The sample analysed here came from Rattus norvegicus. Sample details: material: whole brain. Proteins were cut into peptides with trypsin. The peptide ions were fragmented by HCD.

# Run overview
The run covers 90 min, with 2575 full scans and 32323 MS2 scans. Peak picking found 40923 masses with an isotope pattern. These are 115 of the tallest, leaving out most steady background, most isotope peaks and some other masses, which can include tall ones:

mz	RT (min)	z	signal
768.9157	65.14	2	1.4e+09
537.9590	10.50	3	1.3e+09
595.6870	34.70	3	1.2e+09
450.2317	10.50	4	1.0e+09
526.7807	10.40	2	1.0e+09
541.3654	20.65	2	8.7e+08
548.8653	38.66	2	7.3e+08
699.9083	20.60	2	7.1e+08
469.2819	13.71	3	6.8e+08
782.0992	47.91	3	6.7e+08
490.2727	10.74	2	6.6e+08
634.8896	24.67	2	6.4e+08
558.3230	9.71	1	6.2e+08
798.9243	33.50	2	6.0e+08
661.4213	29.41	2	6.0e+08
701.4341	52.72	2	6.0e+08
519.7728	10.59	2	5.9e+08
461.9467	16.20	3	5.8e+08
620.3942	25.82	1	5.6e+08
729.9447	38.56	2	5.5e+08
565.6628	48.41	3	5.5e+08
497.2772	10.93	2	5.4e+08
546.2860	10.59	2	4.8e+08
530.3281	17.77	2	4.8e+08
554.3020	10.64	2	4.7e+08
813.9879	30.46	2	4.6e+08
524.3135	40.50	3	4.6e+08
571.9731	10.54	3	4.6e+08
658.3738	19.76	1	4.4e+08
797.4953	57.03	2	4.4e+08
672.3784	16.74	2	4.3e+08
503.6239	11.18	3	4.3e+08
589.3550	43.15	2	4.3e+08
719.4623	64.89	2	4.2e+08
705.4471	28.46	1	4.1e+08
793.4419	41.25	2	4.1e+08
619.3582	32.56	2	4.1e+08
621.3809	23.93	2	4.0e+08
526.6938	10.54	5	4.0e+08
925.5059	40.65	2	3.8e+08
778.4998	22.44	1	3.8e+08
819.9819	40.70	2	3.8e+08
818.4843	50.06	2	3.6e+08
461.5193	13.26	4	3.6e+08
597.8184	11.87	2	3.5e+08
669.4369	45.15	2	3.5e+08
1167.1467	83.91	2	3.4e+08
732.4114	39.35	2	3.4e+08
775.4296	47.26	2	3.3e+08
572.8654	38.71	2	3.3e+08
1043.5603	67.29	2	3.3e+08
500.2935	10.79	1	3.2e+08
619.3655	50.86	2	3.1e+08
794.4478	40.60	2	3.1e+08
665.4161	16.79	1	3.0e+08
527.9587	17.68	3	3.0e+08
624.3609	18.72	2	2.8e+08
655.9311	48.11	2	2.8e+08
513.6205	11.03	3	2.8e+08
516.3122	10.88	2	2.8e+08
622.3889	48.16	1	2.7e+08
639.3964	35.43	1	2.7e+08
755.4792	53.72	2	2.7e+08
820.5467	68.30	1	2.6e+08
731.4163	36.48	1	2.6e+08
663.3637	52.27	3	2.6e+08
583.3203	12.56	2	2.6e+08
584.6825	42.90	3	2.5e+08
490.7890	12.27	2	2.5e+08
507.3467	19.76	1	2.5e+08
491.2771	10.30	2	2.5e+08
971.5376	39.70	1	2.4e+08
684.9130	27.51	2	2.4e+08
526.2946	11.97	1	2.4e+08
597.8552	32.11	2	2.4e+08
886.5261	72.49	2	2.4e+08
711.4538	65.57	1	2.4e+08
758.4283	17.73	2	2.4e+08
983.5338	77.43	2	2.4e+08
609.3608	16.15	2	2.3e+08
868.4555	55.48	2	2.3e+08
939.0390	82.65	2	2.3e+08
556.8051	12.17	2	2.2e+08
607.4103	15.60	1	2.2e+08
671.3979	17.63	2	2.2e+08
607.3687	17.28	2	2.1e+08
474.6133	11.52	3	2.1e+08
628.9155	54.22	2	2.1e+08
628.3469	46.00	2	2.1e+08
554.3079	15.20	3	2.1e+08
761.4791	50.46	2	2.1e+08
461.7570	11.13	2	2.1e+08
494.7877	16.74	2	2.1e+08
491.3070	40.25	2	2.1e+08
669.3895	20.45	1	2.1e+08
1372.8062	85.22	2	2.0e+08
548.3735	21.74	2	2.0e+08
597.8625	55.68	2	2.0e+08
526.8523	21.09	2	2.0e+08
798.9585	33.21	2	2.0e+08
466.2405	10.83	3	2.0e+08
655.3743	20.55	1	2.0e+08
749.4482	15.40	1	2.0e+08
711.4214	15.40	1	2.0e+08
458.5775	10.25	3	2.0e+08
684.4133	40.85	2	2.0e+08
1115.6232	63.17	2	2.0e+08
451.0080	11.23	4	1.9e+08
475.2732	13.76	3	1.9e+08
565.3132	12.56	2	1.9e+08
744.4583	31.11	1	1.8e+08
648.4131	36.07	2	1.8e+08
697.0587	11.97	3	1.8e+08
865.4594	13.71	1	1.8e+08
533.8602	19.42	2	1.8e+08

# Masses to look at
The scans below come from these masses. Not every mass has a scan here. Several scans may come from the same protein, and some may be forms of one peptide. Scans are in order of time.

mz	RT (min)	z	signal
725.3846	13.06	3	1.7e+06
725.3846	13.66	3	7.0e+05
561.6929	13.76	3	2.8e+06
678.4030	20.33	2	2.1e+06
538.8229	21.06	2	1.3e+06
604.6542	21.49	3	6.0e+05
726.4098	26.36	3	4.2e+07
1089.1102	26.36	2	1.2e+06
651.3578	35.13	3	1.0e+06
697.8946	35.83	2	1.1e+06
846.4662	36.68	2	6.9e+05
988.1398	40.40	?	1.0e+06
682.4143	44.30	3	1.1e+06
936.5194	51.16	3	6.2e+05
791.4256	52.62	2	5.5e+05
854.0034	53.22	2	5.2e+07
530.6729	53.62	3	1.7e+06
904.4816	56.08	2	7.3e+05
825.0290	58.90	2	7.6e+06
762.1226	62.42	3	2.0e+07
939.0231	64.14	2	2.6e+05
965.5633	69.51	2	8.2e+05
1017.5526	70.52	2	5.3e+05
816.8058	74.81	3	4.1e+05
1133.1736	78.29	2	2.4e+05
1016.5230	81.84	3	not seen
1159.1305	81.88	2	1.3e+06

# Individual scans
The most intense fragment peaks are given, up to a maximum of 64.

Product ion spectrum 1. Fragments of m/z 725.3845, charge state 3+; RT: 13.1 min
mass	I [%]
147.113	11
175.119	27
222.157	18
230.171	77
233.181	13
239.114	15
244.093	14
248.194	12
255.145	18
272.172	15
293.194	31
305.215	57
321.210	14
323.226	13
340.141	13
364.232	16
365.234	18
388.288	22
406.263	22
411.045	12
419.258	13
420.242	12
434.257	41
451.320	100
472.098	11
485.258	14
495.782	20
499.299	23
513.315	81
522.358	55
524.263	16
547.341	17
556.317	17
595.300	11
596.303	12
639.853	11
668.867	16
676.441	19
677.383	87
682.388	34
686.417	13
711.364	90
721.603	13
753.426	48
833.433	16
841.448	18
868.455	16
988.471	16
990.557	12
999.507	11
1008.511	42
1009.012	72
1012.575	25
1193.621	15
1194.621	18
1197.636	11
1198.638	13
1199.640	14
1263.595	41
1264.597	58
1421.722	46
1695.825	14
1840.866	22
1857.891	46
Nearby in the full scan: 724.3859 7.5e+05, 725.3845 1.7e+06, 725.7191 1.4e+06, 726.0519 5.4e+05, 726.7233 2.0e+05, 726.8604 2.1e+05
Proposed peptide: [TMTpro]-ELRGTESTQDAC[Carbamidomethyl]AK[TMTpro]
Confidence: 0.99
From: Ankyrin repeat and sterile alpha motif domain-containing protein 1B (Anks1b, P0C6S7)
Annotation:
ion	m/z
y1	451.320
b10++	711.364
tag ion	305.215
y2	522.358
y4	753.426
b10	1421.722
b1	434.257
y3	682.388
a1	406.263
b6++	495.782
b2	547.341
y5	868.455
b3-NH3	686.417
b6	990.557

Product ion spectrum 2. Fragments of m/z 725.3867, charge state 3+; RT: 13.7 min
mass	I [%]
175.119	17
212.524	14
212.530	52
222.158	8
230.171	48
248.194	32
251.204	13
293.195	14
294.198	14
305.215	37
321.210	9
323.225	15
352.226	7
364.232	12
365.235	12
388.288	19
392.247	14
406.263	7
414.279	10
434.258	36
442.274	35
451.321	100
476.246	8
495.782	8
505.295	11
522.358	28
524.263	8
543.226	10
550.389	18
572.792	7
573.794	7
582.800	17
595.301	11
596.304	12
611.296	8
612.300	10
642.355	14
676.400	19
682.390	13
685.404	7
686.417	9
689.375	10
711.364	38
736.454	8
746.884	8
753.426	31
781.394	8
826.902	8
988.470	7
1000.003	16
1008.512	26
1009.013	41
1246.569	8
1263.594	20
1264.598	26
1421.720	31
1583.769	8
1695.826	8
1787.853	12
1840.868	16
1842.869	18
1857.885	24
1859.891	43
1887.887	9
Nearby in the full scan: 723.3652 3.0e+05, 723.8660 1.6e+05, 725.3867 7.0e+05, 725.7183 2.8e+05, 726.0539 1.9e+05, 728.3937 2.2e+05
The same precursor as scan 1. The peaks in common include that scan's b1, b6++, b10, b10++, y1, y2, y3 and y4.
Proposed peptide: [TMTpro]-ELRGTESTQDAC[Carbamidomethyl]AK[TMTpro]
Confidence: 0.99
From: Ankyrin repeat and sterile alpha motif domain-containing protein 1B (Anks1b, P0C6S7)
Annotation:
ion	m/z
y1	451.321
b10++	711.364
tag ion	305.215
b1	434.258
b10	1421.720
y4	753.426
y2	522.358
y3	682.390
b3-NH3	686.417
b11++	746.884
b6++	495.782
b12++	826.902
b3++	352.226
a1	406.263

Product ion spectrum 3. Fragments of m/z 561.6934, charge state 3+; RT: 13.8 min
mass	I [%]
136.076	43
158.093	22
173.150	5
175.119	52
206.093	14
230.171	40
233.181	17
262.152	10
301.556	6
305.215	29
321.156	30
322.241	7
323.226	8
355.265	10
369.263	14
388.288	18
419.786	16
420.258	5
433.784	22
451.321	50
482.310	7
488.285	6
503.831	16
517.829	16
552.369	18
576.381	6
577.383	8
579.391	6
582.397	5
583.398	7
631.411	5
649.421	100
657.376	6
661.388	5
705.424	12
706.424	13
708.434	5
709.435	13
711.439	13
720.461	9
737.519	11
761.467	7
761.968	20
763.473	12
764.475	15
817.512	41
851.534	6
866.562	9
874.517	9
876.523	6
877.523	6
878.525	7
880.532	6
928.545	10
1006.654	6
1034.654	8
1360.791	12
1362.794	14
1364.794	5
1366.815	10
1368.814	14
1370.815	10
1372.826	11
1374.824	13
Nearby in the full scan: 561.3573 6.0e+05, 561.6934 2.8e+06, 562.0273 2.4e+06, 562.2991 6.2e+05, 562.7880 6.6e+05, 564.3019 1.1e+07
Proposed peptide: [TMTpro]-K[TMTpro]EPAPTK[TMTpro]
Confidence: 0.99
From: Bromodomain containing 4 (Brd4, D3ZGX8)
Annotation:
ion	m/z
y3	649.421
y1	451.321
y5	817.512
tag ion	305.215
b2++	433.784
y2	552.369
b4++	517.829
b1++	369.263
b1	737.519
y6-H2O	928.545
b2	866.562
y4	720.461
b4	1034.654
b3++	482.310
a4	1006.654
y3-H2O	631.411

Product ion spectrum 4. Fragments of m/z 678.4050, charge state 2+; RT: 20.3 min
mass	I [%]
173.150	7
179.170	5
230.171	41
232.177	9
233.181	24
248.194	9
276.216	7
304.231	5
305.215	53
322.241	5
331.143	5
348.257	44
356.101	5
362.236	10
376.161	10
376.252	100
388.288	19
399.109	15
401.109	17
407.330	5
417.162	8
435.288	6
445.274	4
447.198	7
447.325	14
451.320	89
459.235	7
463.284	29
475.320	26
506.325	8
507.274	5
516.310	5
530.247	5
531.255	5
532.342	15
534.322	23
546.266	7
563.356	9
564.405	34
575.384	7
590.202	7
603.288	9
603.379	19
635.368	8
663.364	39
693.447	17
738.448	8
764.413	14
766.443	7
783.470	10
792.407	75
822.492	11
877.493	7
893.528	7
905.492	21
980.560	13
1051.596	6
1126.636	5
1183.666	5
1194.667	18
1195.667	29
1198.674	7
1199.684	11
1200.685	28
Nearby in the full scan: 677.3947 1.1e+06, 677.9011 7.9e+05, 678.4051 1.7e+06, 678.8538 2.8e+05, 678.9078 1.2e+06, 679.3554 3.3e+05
Proposed peptide: [TMTpro]-GTAEELK[TMTpro]
Confidence: 0.90
From: Histone-lysine N-methyltransferase EZH2 (Ezh2, A0A8I6AHI4)
Annotation:
ion	m/z
y1	451.320
b5	792.407
tag ion	305.215
b4	663.364
y2	564.405
b2	463.284
b3	534.322
b6	905.492
y3	693.447
a5	764.413
y4	822.492
b1	362.236
a4	635.368
a3	506.325
y5	893.528
a6	877.493
a2	435.288
b3-H2O	516.310
b2-H2O	445.274

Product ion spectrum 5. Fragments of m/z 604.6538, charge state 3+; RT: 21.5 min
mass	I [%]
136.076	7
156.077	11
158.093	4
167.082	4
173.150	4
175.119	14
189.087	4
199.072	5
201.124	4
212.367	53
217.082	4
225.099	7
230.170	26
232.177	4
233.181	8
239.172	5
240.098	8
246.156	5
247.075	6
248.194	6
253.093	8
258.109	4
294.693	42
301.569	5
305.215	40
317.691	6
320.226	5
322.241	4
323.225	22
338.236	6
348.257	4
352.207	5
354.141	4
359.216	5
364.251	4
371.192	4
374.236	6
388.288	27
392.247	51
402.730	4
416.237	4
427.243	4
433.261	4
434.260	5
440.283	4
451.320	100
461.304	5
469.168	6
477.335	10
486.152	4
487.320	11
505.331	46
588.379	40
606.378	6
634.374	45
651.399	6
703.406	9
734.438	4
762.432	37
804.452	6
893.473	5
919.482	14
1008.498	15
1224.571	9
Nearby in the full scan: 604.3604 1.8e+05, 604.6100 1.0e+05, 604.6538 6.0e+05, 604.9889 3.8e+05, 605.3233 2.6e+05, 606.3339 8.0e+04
Proposed peptide: [TMTpro]-SIEQMDTDHK[TMTpro]
Confidence: 0.99
From: Thyroid hormone receptor interactor 11 (Trip11, A0A8I5ZKA2)
Annotation:
ion	m/z
y1	451.320
b1	392.247
b2	505.331
b3	634.374
y2++	294.693
y2	588.379
tag ion	305.215
b4	762.432
b6	1008.498
y5	919.482
b2-H2O	487.320
a2	477.335
b8	1224.571
y3	703.406
int(EQ-H2O)	240.098
int(DH)	253.093
int(DH-CO)	225.099
y4	804.452
int(MD)	247.075
a3	606.378
int(DTDH)	469.168
y3++	352.207
int(DT-H2O)	199.072
b5	893.473
a4	734.438
int(EQ)	258.109
int(DT)	217.082
int(TDH)	354.141
int(DT-CO)	189.087
a1	364.251
y4++	402.730
int(IEQ)	371.192

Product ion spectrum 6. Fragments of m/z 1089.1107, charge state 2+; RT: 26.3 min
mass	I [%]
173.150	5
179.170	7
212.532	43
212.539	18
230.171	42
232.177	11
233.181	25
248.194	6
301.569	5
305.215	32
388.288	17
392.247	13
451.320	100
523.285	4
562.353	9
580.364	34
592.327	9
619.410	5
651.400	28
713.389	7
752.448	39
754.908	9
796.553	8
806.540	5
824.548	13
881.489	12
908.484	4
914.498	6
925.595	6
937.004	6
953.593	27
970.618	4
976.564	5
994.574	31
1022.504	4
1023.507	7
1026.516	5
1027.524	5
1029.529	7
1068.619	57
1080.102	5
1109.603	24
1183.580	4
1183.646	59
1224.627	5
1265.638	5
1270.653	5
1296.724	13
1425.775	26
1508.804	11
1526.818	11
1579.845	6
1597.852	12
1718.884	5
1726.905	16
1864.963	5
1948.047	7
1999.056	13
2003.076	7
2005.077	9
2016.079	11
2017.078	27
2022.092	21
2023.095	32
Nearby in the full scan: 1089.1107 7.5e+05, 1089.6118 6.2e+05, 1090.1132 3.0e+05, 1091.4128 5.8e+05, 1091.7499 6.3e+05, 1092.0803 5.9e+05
Proposed peptide: [TMTpro]-SK[TMTpro]EDDLETAEK[TMTpro]
Confidence: 0.99
From: A-kinase anchor protein 12 (Akap12, Q5QD51)
Annotation:
ion	m/z
y1	451.320
b5	1183.646
b4	1068.619
y4	752.448
y2	580.364
tag ion	305.215
y6	994.574
y3	651.400
b3	953.593
b7	1425.775
y7	1109.603
b10	1726.905
b2	824.548
b1	392.247
b6	1296.724
y5	881.489
b9	1597.852
b8	1526.818
b8-H2O	1508.804
y2-H2O	562.353
b5++	592.327
b8-H2O++	754.908
a2	796.553
b7++	713.389
b9-H2O	1579.845
a3	925.595
precursor-H2O++	1080.102
y6-H2O	976.564
y8	1224.627
b2-H2O	806.540

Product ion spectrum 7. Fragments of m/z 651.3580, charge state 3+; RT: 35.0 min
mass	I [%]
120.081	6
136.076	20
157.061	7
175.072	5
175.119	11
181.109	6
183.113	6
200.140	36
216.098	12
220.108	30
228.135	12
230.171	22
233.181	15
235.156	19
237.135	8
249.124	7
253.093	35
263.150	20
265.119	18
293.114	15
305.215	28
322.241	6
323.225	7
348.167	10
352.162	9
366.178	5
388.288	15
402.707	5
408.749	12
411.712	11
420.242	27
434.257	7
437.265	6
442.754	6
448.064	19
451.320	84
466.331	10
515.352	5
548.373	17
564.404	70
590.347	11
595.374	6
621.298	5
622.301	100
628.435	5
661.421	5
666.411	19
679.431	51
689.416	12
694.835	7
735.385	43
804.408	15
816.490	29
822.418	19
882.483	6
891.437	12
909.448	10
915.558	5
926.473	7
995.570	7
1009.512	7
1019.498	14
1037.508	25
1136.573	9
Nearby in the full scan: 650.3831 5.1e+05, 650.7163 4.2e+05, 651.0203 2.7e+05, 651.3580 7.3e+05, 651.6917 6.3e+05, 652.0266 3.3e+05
Proposed peptide: [TMTpro]-DSDLSSQVHDLK[TMTpro]
Confidence: 0.99
From: Thyroid hormone receptor interactor 11 (Trip11, A0A8I5ZKA2)
Annotation:
ion	m/z
b3	622.301
y1	451.320
y2	564.404
y3	679.431
b4	735.385
int(QV-CO)	200.140
int(HD)	253.093
y4	816.490
tag ion	305.215
b1	420.242
b7	1037.508
b5	822.418
b5-H2O	804.408
b7-H2O	1019.498
y4++	408.749
int(SQ)	216.098
b6-H2O	891.437
int(QV)	228.135
b6	909.448
b8	1136.573
int(VHD)	352.162
int(VH)	237.135
a7	1009.512
int(SS-H2O)	157.061
b10++	694.835
y5	915.558
int(SS)	175.072
y3-H2O	661.421
int(HDL)	366.178

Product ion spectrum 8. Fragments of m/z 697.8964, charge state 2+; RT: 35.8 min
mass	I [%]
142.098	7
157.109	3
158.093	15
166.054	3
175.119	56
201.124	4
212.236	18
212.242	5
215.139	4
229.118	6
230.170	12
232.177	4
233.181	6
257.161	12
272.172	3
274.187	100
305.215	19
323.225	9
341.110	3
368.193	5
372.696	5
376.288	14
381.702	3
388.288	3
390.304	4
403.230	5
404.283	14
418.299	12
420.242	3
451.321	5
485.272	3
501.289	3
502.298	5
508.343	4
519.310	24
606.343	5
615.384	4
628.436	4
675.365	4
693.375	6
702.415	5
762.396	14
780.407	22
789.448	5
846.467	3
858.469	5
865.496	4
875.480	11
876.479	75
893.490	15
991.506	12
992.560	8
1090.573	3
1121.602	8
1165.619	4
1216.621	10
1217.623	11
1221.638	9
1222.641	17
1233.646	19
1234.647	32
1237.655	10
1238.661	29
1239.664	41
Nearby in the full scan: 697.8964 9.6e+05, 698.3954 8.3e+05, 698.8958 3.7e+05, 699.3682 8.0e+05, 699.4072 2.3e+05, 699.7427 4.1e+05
Proposed peptide: [TMTpro]-VDSSSLVEVR
Confidence: 0.99
From: Ephrin type-A receptor 6 (Epha6, P54758)
Annotation:
ion	m/z
y2	274.187
y8	876.479
y1	175.119
b2	519.310
b5	780.407
tag ion	305.215
y1-NH3	158.093
b6	893.490
b5-H2O	762.396
b1	404.283
a1	376.288
y9	991.506
y2-NH3	257.161
b6-H2O	875.480
b7	992.560
b8	1121.602
int(VE)	229.118
b4	693.375
y6	702.415
y3	403.230
y7	789.448
b3	606.343
y4	502.298
y8-H2O	858.469
y5	615.384
int(SL)	201.124
a6	865.496
b4-H2O	675.365
y1-H2O	157.109
y4-NH3	485.272

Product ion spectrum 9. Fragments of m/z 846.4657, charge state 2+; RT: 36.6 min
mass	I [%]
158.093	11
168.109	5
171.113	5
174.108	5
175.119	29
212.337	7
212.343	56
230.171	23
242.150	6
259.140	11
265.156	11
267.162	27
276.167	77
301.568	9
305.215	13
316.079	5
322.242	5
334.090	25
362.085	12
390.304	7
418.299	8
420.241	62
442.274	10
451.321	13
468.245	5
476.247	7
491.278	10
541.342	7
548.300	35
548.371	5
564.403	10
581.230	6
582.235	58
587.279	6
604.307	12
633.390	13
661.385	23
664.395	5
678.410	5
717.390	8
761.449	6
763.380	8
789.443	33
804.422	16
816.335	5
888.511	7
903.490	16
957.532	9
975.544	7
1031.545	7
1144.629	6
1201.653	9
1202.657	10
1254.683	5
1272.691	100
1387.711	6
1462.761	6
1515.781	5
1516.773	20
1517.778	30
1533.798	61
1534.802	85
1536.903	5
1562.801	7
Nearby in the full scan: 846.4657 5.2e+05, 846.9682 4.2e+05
Proposed peptide: [TMTpro]-DAGLQVSLGAAETR
Confidence: 0.99
From: G protein-regulated inducer of neurite outgrowth 1 (Gprin1, A0A8I6AJM0)
Annotation:
ion	m/z
y13	1272.691
y2	276.167
b1	420.241
b3	548.300
b5	789.443
y1	175.119
b4	661.385
y9	903.490
y8	804.422
a4	633.390
tag ion	305.215
y6	604.307
y1-NH3	158.093
y2-NH3	259.140
b2	491.278
y12 isotope	1202.657
b7-H2O	957.532
y12	1201.653
y7	717.390
b6	888.511
b7	975.544
y4	476.247
y10	1031.545
y11	1144.629
int(LQ)	242.150
a5	761.449
y6-NH3	587.279
y13-H2O	1254.683
int(GL)	171.113

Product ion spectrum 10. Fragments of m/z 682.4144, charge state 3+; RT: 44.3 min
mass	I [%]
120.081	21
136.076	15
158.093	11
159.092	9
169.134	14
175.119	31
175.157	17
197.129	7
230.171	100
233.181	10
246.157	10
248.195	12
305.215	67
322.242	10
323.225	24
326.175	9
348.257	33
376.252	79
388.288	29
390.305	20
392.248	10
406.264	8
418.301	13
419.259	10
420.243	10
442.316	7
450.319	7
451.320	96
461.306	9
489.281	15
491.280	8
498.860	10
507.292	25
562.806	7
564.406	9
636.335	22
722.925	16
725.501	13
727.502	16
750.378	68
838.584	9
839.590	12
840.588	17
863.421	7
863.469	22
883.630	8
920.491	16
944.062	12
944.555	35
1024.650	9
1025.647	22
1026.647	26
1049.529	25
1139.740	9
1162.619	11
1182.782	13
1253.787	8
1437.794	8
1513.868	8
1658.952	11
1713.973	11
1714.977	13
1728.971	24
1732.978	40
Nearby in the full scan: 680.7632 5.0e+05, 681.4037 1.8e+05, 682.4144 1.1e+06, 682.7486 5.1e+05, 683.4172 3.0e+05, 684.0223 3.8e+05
Proposed peptide: [TMTpro]-AMENIGELK[TMTpro]K[TMTpro]
Confidence: 0.99
From: Probable ATP-dependent RNA helicase DDX46 (Ddx46, Q62780)
Annotation:
ion	m/z
y1	451.320
b1	376.252
b4	750.378
tag ion	305.215
a1	348.257
b7	1049.529
b2	507.292
b3	636.335
b5	863.469
b6	920.491
b2-H2O	489.281
y5	1182.782
b8	1162.619
y3++	498.860
y2	883.630
y2++	442.316

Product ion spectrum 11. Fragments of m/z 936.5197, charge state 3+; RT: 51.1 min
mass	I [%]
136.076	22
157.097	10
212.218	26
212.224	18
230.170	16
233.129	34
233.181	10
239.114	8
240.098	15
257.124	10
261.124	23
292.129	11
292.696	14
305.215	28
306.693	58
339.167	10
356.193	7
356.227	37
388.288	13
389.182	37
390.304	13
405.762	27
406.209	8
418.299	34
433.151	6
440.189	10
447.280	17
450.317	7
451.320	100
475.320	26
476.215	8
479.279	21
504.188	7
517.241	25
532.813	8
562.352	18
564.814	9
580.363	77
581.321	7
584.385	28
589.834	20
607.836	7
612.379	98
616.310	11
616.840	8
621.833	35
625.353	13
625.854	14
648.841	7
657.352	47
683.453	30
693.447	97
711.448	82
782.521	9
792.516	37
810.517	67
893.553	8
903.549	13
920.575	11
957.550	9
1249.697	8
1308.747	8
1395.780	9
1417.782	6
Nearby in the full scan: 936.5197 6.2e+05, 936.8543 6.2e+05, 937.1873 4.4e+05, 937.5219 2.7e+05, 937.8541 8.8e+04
Proposed peptide: [TMTpro]-LGHVVM[Oxidation]GNNAVSPYQQVIEK[TMTpro]
Confidence: 0.99
From: Eukaryotic translation initiation factor 3 subunit E (Eif3e, Q641X8)
Annotation:
ion	m/z
y1	451.320
b3	612.379
y3	693.447
b4	711.448
y2	580.363
b5	810.517
b3++	306.693
b10++	657.352
y4	792.516
b4++	356.227
int(PYQ)	389.182
b9++	621.833
b1	418.299
int(PY-CO)	233.129
a4	683.453
a3	584.385
tag ion	305.215
b5++	405.762
b2	475.320
int(PYQQ)	517.241
int(PY)	261.124
immonium Y	136.076
b6++	479.279
y2-H2O	562.352
a1	390.304
y5-NH3	903.549
y5	920.575
int(YQ)	292.129
int(PYQQV)	616.310
int(QQ)	257.124
y9	1395.780
b8++	564.814
b6	957.550
a5	782.521
b6-CH4SO	893.553
int(SPYQ)	476.215
b10-CH4SO	1249.697
y8	1308.747
b10-NH3++	648.841
int(QQV)	356.193
int(M[Oxidation]GNN)	433.151

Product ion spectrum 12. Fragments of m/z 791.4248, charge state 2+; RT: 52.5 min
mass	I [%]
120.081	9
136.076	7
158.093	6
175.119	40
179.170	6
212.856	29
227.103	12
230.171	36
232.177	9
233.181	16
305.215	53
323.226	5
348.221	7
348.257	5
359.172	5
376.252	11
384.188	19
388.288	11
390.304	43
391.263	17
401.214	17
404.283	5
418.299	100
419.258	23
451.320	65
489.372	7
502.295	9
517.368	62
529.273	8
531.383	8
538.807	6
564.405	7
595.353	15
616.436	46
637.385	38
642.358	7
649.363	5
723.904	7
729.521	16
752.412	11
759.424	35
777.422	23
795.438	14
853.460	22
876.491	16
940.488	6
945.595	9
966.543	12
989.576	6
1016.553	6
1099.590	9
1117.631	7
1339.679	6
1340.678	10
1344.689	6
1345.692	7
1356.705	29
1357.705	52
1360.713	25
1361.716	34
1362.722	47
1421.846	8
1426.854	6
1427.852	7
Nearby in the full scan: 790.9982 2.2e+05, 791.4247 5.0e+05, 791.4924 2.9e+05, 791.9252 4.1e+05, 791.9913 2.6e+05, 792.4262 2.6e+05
Proposed peptide: [TMTpro]-NM[Oxidation]FQVIQPER
Confidence: 0.90
From: Ras GTPase-activating protein 3 (Rasa3, Q9QYJ2)
Annotation:
ion	m/z
tag ion	305.215
y1	175.119
precursor-CH4SO++	759.424
b1	419.258
b4-CH4SO	777.422
y3-NH3	384.188
y3	401.214
a1	391.263
b5-CH4SO	876.491
b2-CH4SO	502.295
y9-CH4SO	1099.590
immonium F	120.081
y4	529.273
b7-CH4SO	1117.631
y5	642.358
y8	1016.553
b6-CH4SO	989.576
b5	940.488
y1-NH3	158.093
b3-CH4SO	649.363

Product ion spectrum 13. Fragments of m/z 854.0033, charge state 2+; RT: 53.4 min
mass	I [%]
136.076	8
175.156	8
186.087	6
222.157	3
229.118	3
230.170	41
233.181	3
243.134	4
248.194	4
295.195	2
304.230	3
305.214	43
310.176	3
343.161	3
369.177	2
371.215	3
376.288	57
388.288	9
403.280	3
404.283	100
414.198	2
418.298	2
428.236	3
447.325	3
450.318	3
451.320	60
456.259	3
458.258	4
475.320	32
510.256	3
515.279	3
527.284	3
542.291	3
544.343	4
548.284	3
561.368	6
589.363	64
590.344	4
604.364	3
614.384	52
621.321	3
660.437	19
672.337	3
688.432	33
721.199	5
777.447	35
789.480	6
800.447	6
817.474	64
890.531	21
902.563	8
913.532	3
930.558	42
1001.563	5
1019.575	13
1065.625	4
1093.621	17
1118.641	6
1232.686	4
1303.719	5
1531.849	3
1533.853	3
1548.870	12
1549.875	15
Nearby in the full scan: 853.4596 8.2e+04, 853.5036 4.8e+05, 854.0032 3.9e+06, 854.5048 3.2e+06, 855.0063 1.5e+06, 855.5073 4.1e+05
Proposed peptide: [TMTpro]-VANVELYYK[TMTpro]
Confidence: 0.99
From: Clathrin heavy chain 1 (Cltc, P11442)
Annotation:
ion	m/z
b1	404.283
b3	589.363
b5	817.474
y1	451.320
a1	376.288
y2	614.384
tag ion	305.214
b6	930.558
y3	777.447
b4	688.432
b2	475.320
y4	890.531
a4	660.437
b7	1093.621
y5	1019.575
a6	902.563
immonium Y	136.076
a3	561.368
a5	789.480
y6	1118.641
int(AN)	186.087
b5-NH3	800.447
y5-H2O	1001.563
y8	1303.719
a7	1065.625
y7	1232.686
int(EL)	243.134
int(NVE)	343.161
b6-NH3	913.532
int(VE)	229.118
a2	447.325
int(ANVE)	414.198

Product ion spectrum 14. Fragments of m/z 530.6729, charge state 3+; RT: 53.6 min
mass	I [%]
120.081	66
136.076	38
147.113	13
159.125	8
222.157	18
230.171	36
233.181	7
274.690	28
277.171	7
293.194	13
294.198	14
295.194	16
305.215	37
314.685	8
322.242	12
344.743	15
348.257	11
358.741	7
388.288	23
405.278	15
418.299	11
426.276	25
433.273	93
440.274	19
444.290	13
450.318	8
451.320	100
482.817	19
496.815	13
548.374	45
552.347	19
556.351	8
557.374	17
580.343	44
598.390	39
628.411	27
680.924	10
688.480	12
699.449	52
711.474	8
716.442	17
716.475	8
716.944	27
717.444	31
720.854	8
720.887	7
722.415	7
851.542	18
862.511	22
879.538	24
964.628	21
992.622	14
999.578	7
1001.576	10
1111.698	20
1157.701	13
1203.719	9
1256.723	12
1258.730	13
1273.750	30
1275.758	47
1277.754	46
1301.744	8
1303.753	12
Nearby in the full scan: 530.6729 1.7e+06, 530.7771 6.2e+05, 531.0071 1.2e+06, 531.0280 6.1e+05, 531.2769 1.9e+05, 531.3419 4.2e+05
Proposed peptide: [TMTpro]-RIAAYLFK[TMTpro]
Confidence: 0.99
From: Clathrin heavy chain 1 (Cltc, P11442)
Annotation:
ion	m/z
y1	451.320
immonium F	120.081
b4-NH3	699.449
y2	598.390
immonium Y	136.076
tag ion	305.215
b3-NH3	628.411
b5	879.538
b5-NH3	862.511
a6	964.628
b5++	440.274
a5	851.542
b2-NH3	557.374
b6	992.622
b6++	496.815
a4	688.480
b4	716.475
y3	711.474
b4++	358.741
y6-NH3	999.578

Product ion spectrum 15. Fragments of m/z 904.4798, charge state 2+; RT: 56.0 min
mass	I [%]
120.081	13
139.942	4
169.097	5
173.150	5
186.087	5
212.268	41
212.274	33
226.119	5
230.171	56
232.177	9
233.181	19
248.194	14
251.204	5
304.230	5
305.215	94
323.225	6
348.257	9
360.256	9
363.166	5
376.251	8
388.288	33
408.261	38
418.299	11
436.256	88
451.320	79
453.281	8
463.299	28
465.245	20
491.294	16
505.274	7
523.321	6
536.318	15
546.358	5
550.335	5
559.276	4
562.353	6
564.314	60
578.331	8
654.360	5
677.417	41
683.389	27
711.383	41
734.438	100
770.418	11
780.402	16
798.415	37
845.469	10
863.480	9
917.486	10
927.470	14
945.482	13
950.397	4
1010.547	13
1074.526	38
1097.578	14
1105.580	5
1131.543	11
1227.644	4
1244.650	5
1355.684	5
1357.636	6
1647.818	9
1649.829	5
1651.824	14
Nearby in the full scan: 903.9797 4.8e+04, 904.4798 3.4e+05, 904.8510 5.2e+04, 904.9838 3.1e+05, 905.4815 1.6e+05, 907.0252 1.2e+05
Proposed peptide: [TMTpro]-MQFSFEGPEK[TMTpro]
Confidence: 0.99
From: IQ motif and SEC7 domain-containing protein 1 (Iqsec1, A0A0G2JUG7)
Annotation:
ion	m/z
y4	734.438
tag ion	305.215
b1	436.256
y1	451.320
b2	564.314
b3	711.383
y3	677.417
a1	408.261
b6	1074.526
b4	798.415
a3	683.389
b4-H2O	780.402
a2	536.318
b5-H2O	927.470
y7	1097.578
b5	945.482
immonium F	120.081
y6	1010.547
a4	770.418
b7	1131.543
a5	917.486
y5-H2O	845.469
y5	863.480
b9	1357.636
y2-H2O	562.353
y9-NH3	1355.684
y8	1244.650
int(QFS)	363.166

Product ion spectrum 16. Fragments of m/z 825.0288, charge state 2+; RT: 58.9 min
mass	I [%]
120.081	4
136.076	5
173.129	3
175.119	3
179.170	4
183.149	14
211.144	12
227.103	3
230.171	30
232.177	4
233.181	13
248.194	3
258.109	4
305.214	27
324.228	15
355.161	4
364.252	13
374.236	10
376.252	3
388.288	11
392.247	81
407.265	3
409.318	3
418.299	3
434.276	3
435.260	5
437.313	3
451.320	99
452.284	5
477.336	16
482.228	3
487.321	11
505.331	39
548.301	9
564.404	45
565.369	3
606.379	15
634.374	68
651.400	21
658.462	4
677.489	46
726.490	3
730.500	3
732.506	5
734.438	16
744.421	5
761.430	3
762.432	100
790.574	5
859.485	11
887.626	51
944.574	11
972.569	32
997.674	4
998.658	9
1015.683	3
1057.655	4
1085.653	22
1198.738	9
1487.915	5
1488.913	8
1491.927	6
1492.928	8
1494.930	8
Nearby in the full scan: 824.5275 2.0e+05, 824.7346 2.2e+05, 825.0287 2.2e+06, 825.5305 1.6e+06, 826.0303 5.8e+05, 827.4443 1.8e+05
Proposed peptide: [TMTpro]-SIEQPILLK[TMTpro]
Confidence: 0.99
From: Ras GTPase-activating protein 3 (Rasa3, Q9QYJ2)
Annotation:
ion	m/z
b4	762.432
y1	451.320
b1	392.247
b3	634.374
y5	887.626
y3	677.489
y2	564.404
b2	505.331
b6	972.569
tag ion	305.214
b7	1085.653
a4	734.438
a2	477.336
a3	606.379
int(PIL)	324.228
int(PI-CO)	183.149
a1	364.252
int(PI)	211.144
b5	859.485
b2-H2O	487.321
a6	944.574
y6-NH3	998.658
b8	1198.738
int(QPIL)	452.284
b4-H2O	744.421
y4	790.574
int(EQ)	258.109
int(EQP)	355.161
a7	1057.655
int(PILL)	437.313
y6	1015.683

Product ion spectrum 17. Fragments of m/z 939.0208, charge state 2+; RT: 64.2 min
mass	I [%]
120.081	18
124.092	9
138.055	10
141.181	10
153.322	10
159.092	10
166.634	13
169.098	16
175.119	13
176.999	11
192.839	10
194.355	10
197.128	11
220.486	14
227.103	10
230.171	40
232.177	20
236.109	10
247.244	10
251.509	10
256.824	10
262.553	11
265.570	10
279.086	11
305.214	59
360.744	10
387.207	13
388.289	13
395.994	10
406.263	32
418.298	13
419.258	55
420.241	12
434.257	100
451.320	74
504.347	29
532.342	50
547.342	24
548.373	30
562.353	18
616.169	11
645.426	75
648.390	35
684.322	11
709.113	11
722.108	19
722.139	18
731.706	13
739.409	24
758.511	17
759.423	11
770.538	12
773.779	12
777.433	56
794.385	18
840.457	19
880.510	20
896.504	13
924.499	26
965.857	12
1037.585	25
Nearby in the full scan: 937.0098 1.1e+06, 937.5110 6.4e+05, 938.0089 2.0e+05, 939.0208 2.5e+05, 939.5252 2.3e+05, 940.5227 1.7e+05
Proposed peptide: [TMTpro]-ELTEFLTC[Carbamidomethyl]QK[TMTpro]
Confidence: 0.99
From: Protein S100 (S100z, A0ABK0LJT5)
Annotation:
ion	m/z
b1	434.257
y1	451.320
tag ion	305.214
b4	777.433
b3	648.390
a1	406.263
b5	924.499
b6	1037.585
b2	547.342
y3	739.409
y4	840.457
y2-NH3	562.353
immonium F	120.081
a5	896.504
b4-H2O	759.423

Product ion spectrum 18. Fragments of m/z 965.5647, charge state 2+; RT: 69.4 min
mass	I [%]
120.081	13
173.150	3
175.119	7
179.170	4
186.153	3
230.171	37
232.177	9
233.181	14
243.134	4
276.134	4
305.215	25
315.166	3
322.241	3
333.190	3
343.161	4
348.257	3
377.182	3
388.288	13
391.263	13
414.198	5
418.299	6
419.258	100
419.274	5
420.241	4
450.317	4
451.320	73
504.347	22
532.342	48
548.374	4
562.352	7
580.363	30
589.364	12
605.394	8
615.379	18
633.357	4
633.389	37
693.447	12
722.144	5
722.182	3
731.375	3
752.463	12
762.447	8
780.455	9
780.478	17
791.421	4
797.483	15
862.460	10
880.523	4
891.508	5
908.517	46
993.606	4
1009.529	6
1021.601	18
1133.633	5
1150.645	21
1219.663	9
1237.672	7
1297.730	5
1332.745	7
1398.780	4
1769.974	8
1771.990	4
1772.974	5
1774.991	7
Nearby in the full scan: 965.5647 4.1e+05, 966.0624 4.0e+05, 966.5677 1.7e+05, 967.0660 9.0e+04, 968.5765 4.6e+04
Proposed peptide: [TMTpro]-NLTFQLESLEK[TMTpro]
Confidence: 0.99
From: Coiled coil domain containing 88A (Ccdc88a, A0ABK0LW68)
Annotation:
ion	m/z
b1	419.258
y1	451.320
b2	532.342
b5	908.517
b3	633.389
y2	580.363
tag ion	305.215
a2	504.347
b7	1150.645
b3-H2O	615.379
b6	1021.601
y4	780.478
immonium F	120.081
a1	391.263
a4	752.463
y3	693.447
b4	780.455
b8-H2O	1219.663
a3	605.394
b4-H2O	762.447
b8	1237.672
b9-H2O	1332.745
y2-H2O	562.352
y5-H2O	891.508
y8	1297.730
a5	880.523
int(LE)	243.134
y9	1398.780
int(FQ)	276.134
a6	993.606
int(TFQ)	377.182

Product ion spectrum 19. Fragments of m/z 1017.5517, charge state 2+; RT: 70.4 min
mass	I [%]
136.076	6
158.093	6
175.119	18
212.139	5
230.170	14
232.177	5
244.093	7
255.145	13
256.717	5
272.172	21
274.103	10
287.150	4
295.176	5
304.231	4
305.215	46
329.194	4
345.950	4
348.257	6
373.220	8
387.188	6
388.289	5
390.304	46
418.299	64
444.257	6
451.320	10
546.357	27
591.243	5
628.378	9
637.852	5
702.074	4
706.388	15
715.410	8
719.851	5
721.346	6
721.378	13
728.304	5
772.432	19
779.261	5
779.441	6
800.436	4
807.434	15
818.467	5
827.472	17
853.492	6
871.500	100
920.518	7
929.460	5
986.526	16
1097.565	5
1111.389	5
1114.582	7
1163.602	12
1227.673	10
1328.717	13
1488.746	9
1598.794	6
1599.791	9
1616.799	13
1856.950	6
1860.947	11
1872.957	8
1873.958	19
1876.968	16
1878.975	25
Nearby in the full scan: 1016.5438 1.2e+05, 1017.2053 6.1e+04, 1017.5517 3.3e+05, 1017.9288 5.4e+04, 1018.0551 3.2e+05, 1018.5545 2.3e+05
Proposed peptide: [TMTpro]-IQC[Carbamidomethyl]TLQDVGSALATPR
Confidence: 0.99
From: Metabolism of cobalamin associated B (Mmab, A0ABK0L5G5)
Annotation:
ion	m/z
y9	871.500
b1	418.299
a1	390.304
tag ion	305.215
b2	546.357
y2	272.172
y8	772.432
y1	175.119
y10	986.526
b3	706.388
b4	807.434
y13	1328.717
y2-NH3	255.145
y15	1616.799
b7	1163.602
y12	1227.673
y6	628.378
y15-NH3	1599.791
y14	1488.746
y3	373.220
y7	715.410
y11	1114.582
b5	920.518
int(QD)	244.093
y15-H2O	1598.794
y4	444.257
a4	779.441
y9-H2O	853.492
y1-NH3	158.093
y11-NH3	1097.565

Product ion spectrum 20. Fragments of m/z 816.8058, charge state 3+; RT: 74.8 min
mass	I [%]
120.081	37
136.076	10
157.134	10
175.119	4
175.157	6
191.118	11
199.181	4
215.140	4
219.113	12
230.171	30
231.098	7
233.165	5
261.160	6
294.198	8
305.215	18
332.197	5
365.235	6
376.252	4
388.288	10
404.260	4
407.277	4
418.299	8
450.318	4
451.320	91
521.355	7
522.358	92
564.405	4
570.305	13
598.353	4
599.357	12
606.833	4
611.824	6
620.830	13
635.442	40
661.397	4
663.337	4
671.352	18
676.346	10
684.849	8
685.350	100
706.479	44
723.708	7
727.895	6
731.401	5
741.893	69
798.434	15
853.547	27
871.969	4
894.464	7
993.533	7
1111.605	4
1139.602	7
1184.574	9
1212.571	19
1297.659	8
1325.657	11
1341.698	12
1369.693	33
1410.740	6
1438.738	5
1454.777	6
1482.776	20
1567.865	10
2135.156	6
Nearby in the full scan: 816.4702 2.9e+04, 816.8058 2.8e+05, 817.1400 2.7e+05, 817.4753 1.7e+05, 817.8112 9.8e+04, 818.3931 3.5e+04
Proposed peptide: [TMTpro]-ARESYVETELIFALAK[TMTpro]
Confidence: 0.99
From: Clathrin heavy chain 1 (Cltc, P11442)
Annotation:
ion	m/z
b9++	685.350
y2	522.358
y1	451.320
b10++	741.893
y4	706.479
y3	635.442
immonium F	120.081
b9	1369.693
y5	853.547
b10	1482.776
tag ion	305.215
b11++	798.434
b8++	620.830
b7++	570.305
a9	1341.698
int(FA)	219.113
int(FA-CO)	191.118
b9-H2O++	676.346
immonium Y	136.076
int(ET)	231.098
b5-NH3	894.464
b6-NH3	993.533
b7	1139.602
int(IF)	261.160
a10	1454.777
b8-H2O++	611.824
int(IF-CO)	233.165
int(IFA)	332.197
b4-NH3	731.401
b12++	871.969
a7	1111.605
b1	376.252
b3	661.397

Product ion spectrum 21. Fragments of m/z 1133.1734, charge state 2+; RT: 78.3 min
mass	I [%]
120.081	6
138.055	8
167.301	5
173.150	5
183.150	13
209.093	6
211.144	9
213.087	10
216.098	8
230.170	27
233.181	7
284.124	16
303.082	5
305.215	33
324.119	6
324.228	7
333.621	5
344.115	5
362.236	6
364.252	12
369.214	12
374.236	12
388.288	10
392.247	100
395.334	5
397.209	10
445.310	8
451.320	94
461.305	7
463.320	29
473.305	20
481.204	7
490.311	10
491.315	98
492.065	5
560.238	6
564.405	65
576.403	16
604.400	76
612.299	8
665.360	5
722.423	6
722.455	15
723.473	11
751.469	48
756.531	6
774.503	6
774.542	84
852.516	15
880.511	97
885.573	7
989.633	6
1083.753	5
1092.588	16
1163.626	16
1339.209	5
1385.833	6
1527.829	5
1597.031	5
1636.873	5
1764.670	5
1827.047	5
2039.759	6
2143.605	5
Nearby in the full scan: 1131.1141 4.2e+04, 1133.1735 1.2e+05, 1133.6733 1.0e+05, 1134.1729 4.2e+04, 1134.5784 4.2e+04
Proposed peptide: [TMTpro]-SVIFEPDAISQPILK[TMTpro]
Confidence: 0.99
From: Neutral sphingomyelinase activation associated factor (Nsmaf, A0ABK0KZI8)
Annotation:
ion	m/z
b1	392.247
b2	491.315
b5	880.511
y1	451.320
y4	774.542
b3	604.400
y2	564.405
b4	751.469
tag ion	305.215
a2	463.320
b2-H2O	473.305
int(PDA)	284.124
a3	576.403
b8	1163.626
b7	1092.588
a5	852.516
int(PI-CO)	183.150
a1	364.252
a4	723.473
int(PD)	213.087
int(PDAI)	397.209
int(PI)	211.144
int(PDAISQ)	612.299
int(SQ)	216.098
y5-NH3	885.573
int(PIL)	324.228
immonium F	120.081
y4-H2O	756.531
y10	1385.833
y6	989.633

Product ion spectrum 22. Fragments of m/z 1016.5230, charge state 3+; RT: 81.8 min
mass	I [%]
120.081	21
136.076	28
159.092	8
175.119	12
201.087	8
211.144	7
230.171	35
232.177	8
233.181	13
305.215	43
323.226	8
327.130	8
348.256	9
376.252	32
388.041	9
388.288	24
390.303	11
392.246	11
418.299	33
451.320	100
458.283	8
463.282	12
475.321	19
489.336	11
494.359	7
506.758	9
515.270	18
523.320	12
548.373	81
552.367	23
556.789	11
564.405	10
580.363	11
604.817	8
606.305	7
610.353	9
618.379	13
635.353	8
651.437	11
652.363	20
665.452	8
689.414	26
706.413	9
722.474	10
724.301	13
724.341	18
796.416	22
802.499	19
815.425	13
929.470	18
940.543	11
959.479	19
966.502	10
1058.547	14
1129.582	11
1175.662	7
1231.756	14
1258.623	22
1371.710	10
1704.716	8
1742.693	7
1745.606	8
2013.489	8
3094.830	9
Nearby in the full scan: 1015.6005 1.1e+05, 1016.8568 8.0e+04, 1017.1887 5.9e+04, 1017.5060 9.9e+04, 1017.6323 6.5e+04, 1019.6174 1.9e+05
Proposed peptide: [TMTpro]-AFEYNM[Oxidation]QIFSELDQAGSMLTK[TMTpro]
Confidence: 0.90
From: Heme oxygenase 2 (Hmox2, P23711)
Annotation:
ion	m/z
y1	451.320
tag ion	305.215
b1	376.252
immonium Y	136.076
y2	552.367
immonium F	120.081
b3	652.363
b5	929.470
b4	815.425
b2	523.320
y6	940.543
a1	348.256
y3	665.452

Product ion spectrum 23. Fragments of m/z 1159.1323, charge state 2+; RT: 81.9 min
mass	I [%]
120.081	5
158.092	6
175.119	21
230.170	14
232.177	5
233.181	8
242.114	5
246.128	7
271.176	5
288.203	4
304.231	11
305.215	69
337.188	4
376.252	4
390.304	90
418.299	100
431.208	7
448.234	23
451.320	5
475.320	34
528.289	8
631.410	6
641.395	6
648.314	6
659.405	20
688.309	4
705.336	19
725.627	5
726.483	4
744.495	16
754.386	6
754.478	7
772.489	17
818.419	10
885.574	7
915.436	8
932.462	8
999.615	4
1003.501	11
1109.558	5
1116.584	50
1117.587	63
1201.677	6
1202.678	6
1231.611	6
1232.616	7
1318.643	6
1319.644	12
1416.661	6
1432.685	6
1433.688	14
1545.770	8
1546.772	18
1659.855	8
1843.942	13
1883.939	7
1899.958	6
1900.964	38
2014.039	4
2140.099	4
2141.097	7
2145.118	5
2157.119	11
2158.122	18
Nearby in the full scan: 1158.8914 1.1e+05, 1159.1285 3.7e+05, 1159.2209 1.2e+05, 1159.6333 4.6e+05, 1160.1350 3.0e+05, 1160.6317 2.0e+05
Proposed peptide: [TMTpro]-IGPSILNSDLANLGAEC[Carbamidomethyl]LR
Confidence: 0.99
From: Ribulose-phosphate 3-epimerase (Rpe, A0A8I6GEB4)
Annotation:
ion	m/z
b1	418.299
a1	390.304
tag ion	305.215
y10 isotope	1117.587
y10	1116.584
b2	475.320
y3	448.234
y1	175.119
b4	659.405
y6	705.336
b5	772.489
a5	744.495
y9	1003.501
y7	818.419
y8	932.462
y14	1545.770
y8-NH3	915.436
y3-NH3	431.208
y11 isotope	1232.616
b5-H2O	754.478
b6	885.574
b4-H2O	641.395
y5	648.314
y11	1231.611
y1-NH3	158.092
y18	1899.958
b9 isotope	1202.678
b9	1201.677
a4	631.410
y12	1318.643
y13	1432.685
int(GPS)	242.114
y2-NH3	271.176
y2	288.203
y6-NH3	688.309
b7	999.615

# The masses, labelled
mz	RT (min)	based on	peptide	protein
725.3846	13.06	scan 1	[TMTpro]-ELRGTESTQDAC[Carbamidomethyl]AK[TMTpro]	Anks1b
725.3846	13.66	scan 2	[TMTpro]-ELRGTESTQDAC[Carbamidomethyl]AK[TMTpro]	Anks1b
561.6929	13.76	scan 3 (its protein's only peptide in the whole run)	[TMTpro]-K[TMTpro]EPAPTK[TMTpro]	Brd4 (rests on one peptide)
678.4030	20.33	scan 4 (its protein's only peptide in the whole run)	[TMTpro]-GTAEELK[TMTpro]	Ezh2 (rests on one peptide)
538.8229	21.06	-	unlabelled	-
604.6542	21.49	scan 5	[TMTpro]-SIEQMDTDHK[TMTpro]	Trip11
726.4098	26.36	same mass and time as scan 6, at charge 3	[TMTpro]-SK[TMTpro]EDDLETAEK[TMTpro]	Akap12
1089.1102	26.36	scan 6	[TMTpro]-SK[TMTpro]EDDLETAEK[TMTpro]	Akap12
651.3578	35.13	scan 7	[TMTpro]-DSDLSSQVHDLK[TMTpro]	Trip11
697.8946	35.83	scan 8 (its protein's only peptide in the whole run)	[TMTpro]-VDSSSLVEVR	Epha6 (rests on one peptide)
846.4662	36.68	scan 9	[TMTpro]-DAGLQVSLGAAETR	Gprin1
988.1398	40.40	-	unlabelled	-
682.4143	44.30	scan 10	[TMTpro]-AMENIGELK[TMTpro]K[TMTpro]	Ddx46
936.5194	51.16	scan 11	[TMTpro]-LGHVVM[Oxidation]GNNAVSPYQQVIEK[TMTpro]	Eif3e
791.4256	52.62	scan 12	[TMTpro]-NM[Oxidation]FQVIQPER	Rasa3
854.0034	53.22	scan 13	[TMTpro]-VANVELYYK[TMTpro]	Cltc
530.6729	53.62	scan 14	[TMTpro]-RIAAYLFK[TMTpro]	Cltc
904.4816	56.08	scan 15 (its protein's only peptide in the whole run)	[TMTpro]-MQFSFEGPEK[TMTpro]	Iqsec1 (rests on one peptide)
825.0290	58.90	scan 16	[TMTpro]-SIEQPILLK[TMTpro]	Rasa3
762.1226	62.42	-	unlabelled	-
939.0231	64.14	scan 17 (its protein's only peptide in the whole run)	[TMTpro]-ELTEFLTC[Carbamidomethyl]QK[TMTpro]	S100z (rests on one peptide)
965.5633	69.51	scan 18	[TMTpro]-NLTFQLESLEK[TMTpro]	Ccdc88a
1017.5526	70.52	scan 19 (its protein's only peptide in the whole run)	[TMTpro]-IQC[Carbamidomethyl]TLQDVGSALATPR	Mmab (rests on one peptide)
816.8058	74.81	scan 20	[TMTpro]-ARESYVETELIFALAK[TMTpro]	Cltc
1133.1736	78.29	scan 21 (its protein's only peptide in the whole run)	[TMTpro]-SVIFEPDAISQPILK[TMTpro]	Nsmaf (rests on one peptide)
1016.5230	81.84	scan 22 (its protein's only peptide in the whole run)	[TMTpro]-AFEYNM[Oxidation]QIFSELDQAGSMLTK[TMTpro]	Hmox2 (rests on one peptide)
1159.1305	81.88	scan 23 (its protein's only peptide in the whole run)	[TMTpro]-IGPSILNSDLANLGAEC[Carbamidomethyl]LR	Rpe (rests on one peptide)

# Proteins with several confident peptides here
- Scans 5 and 7: 2 peptides of Thyroid hormone receptor interactor 11 (Trip11, A0A8I5ZKA2). These scans cover residues 425-436 and 741-750 of its 1914 residues.
- Scans 12 and 16: 2 peptides of Ras GTPase-activating protein 3 (Rasa3, Q9QYJ2). These scans cover residues 571-579 and 644-653 of its 834 residues.
- Scans 13, 14 and 20: 3 peptides of Clathrin heavy chain 1 (Cltc, P11442). These scans cover residues 1164-1179, 1398-1406 and 1509-1516 of its 1675 residues.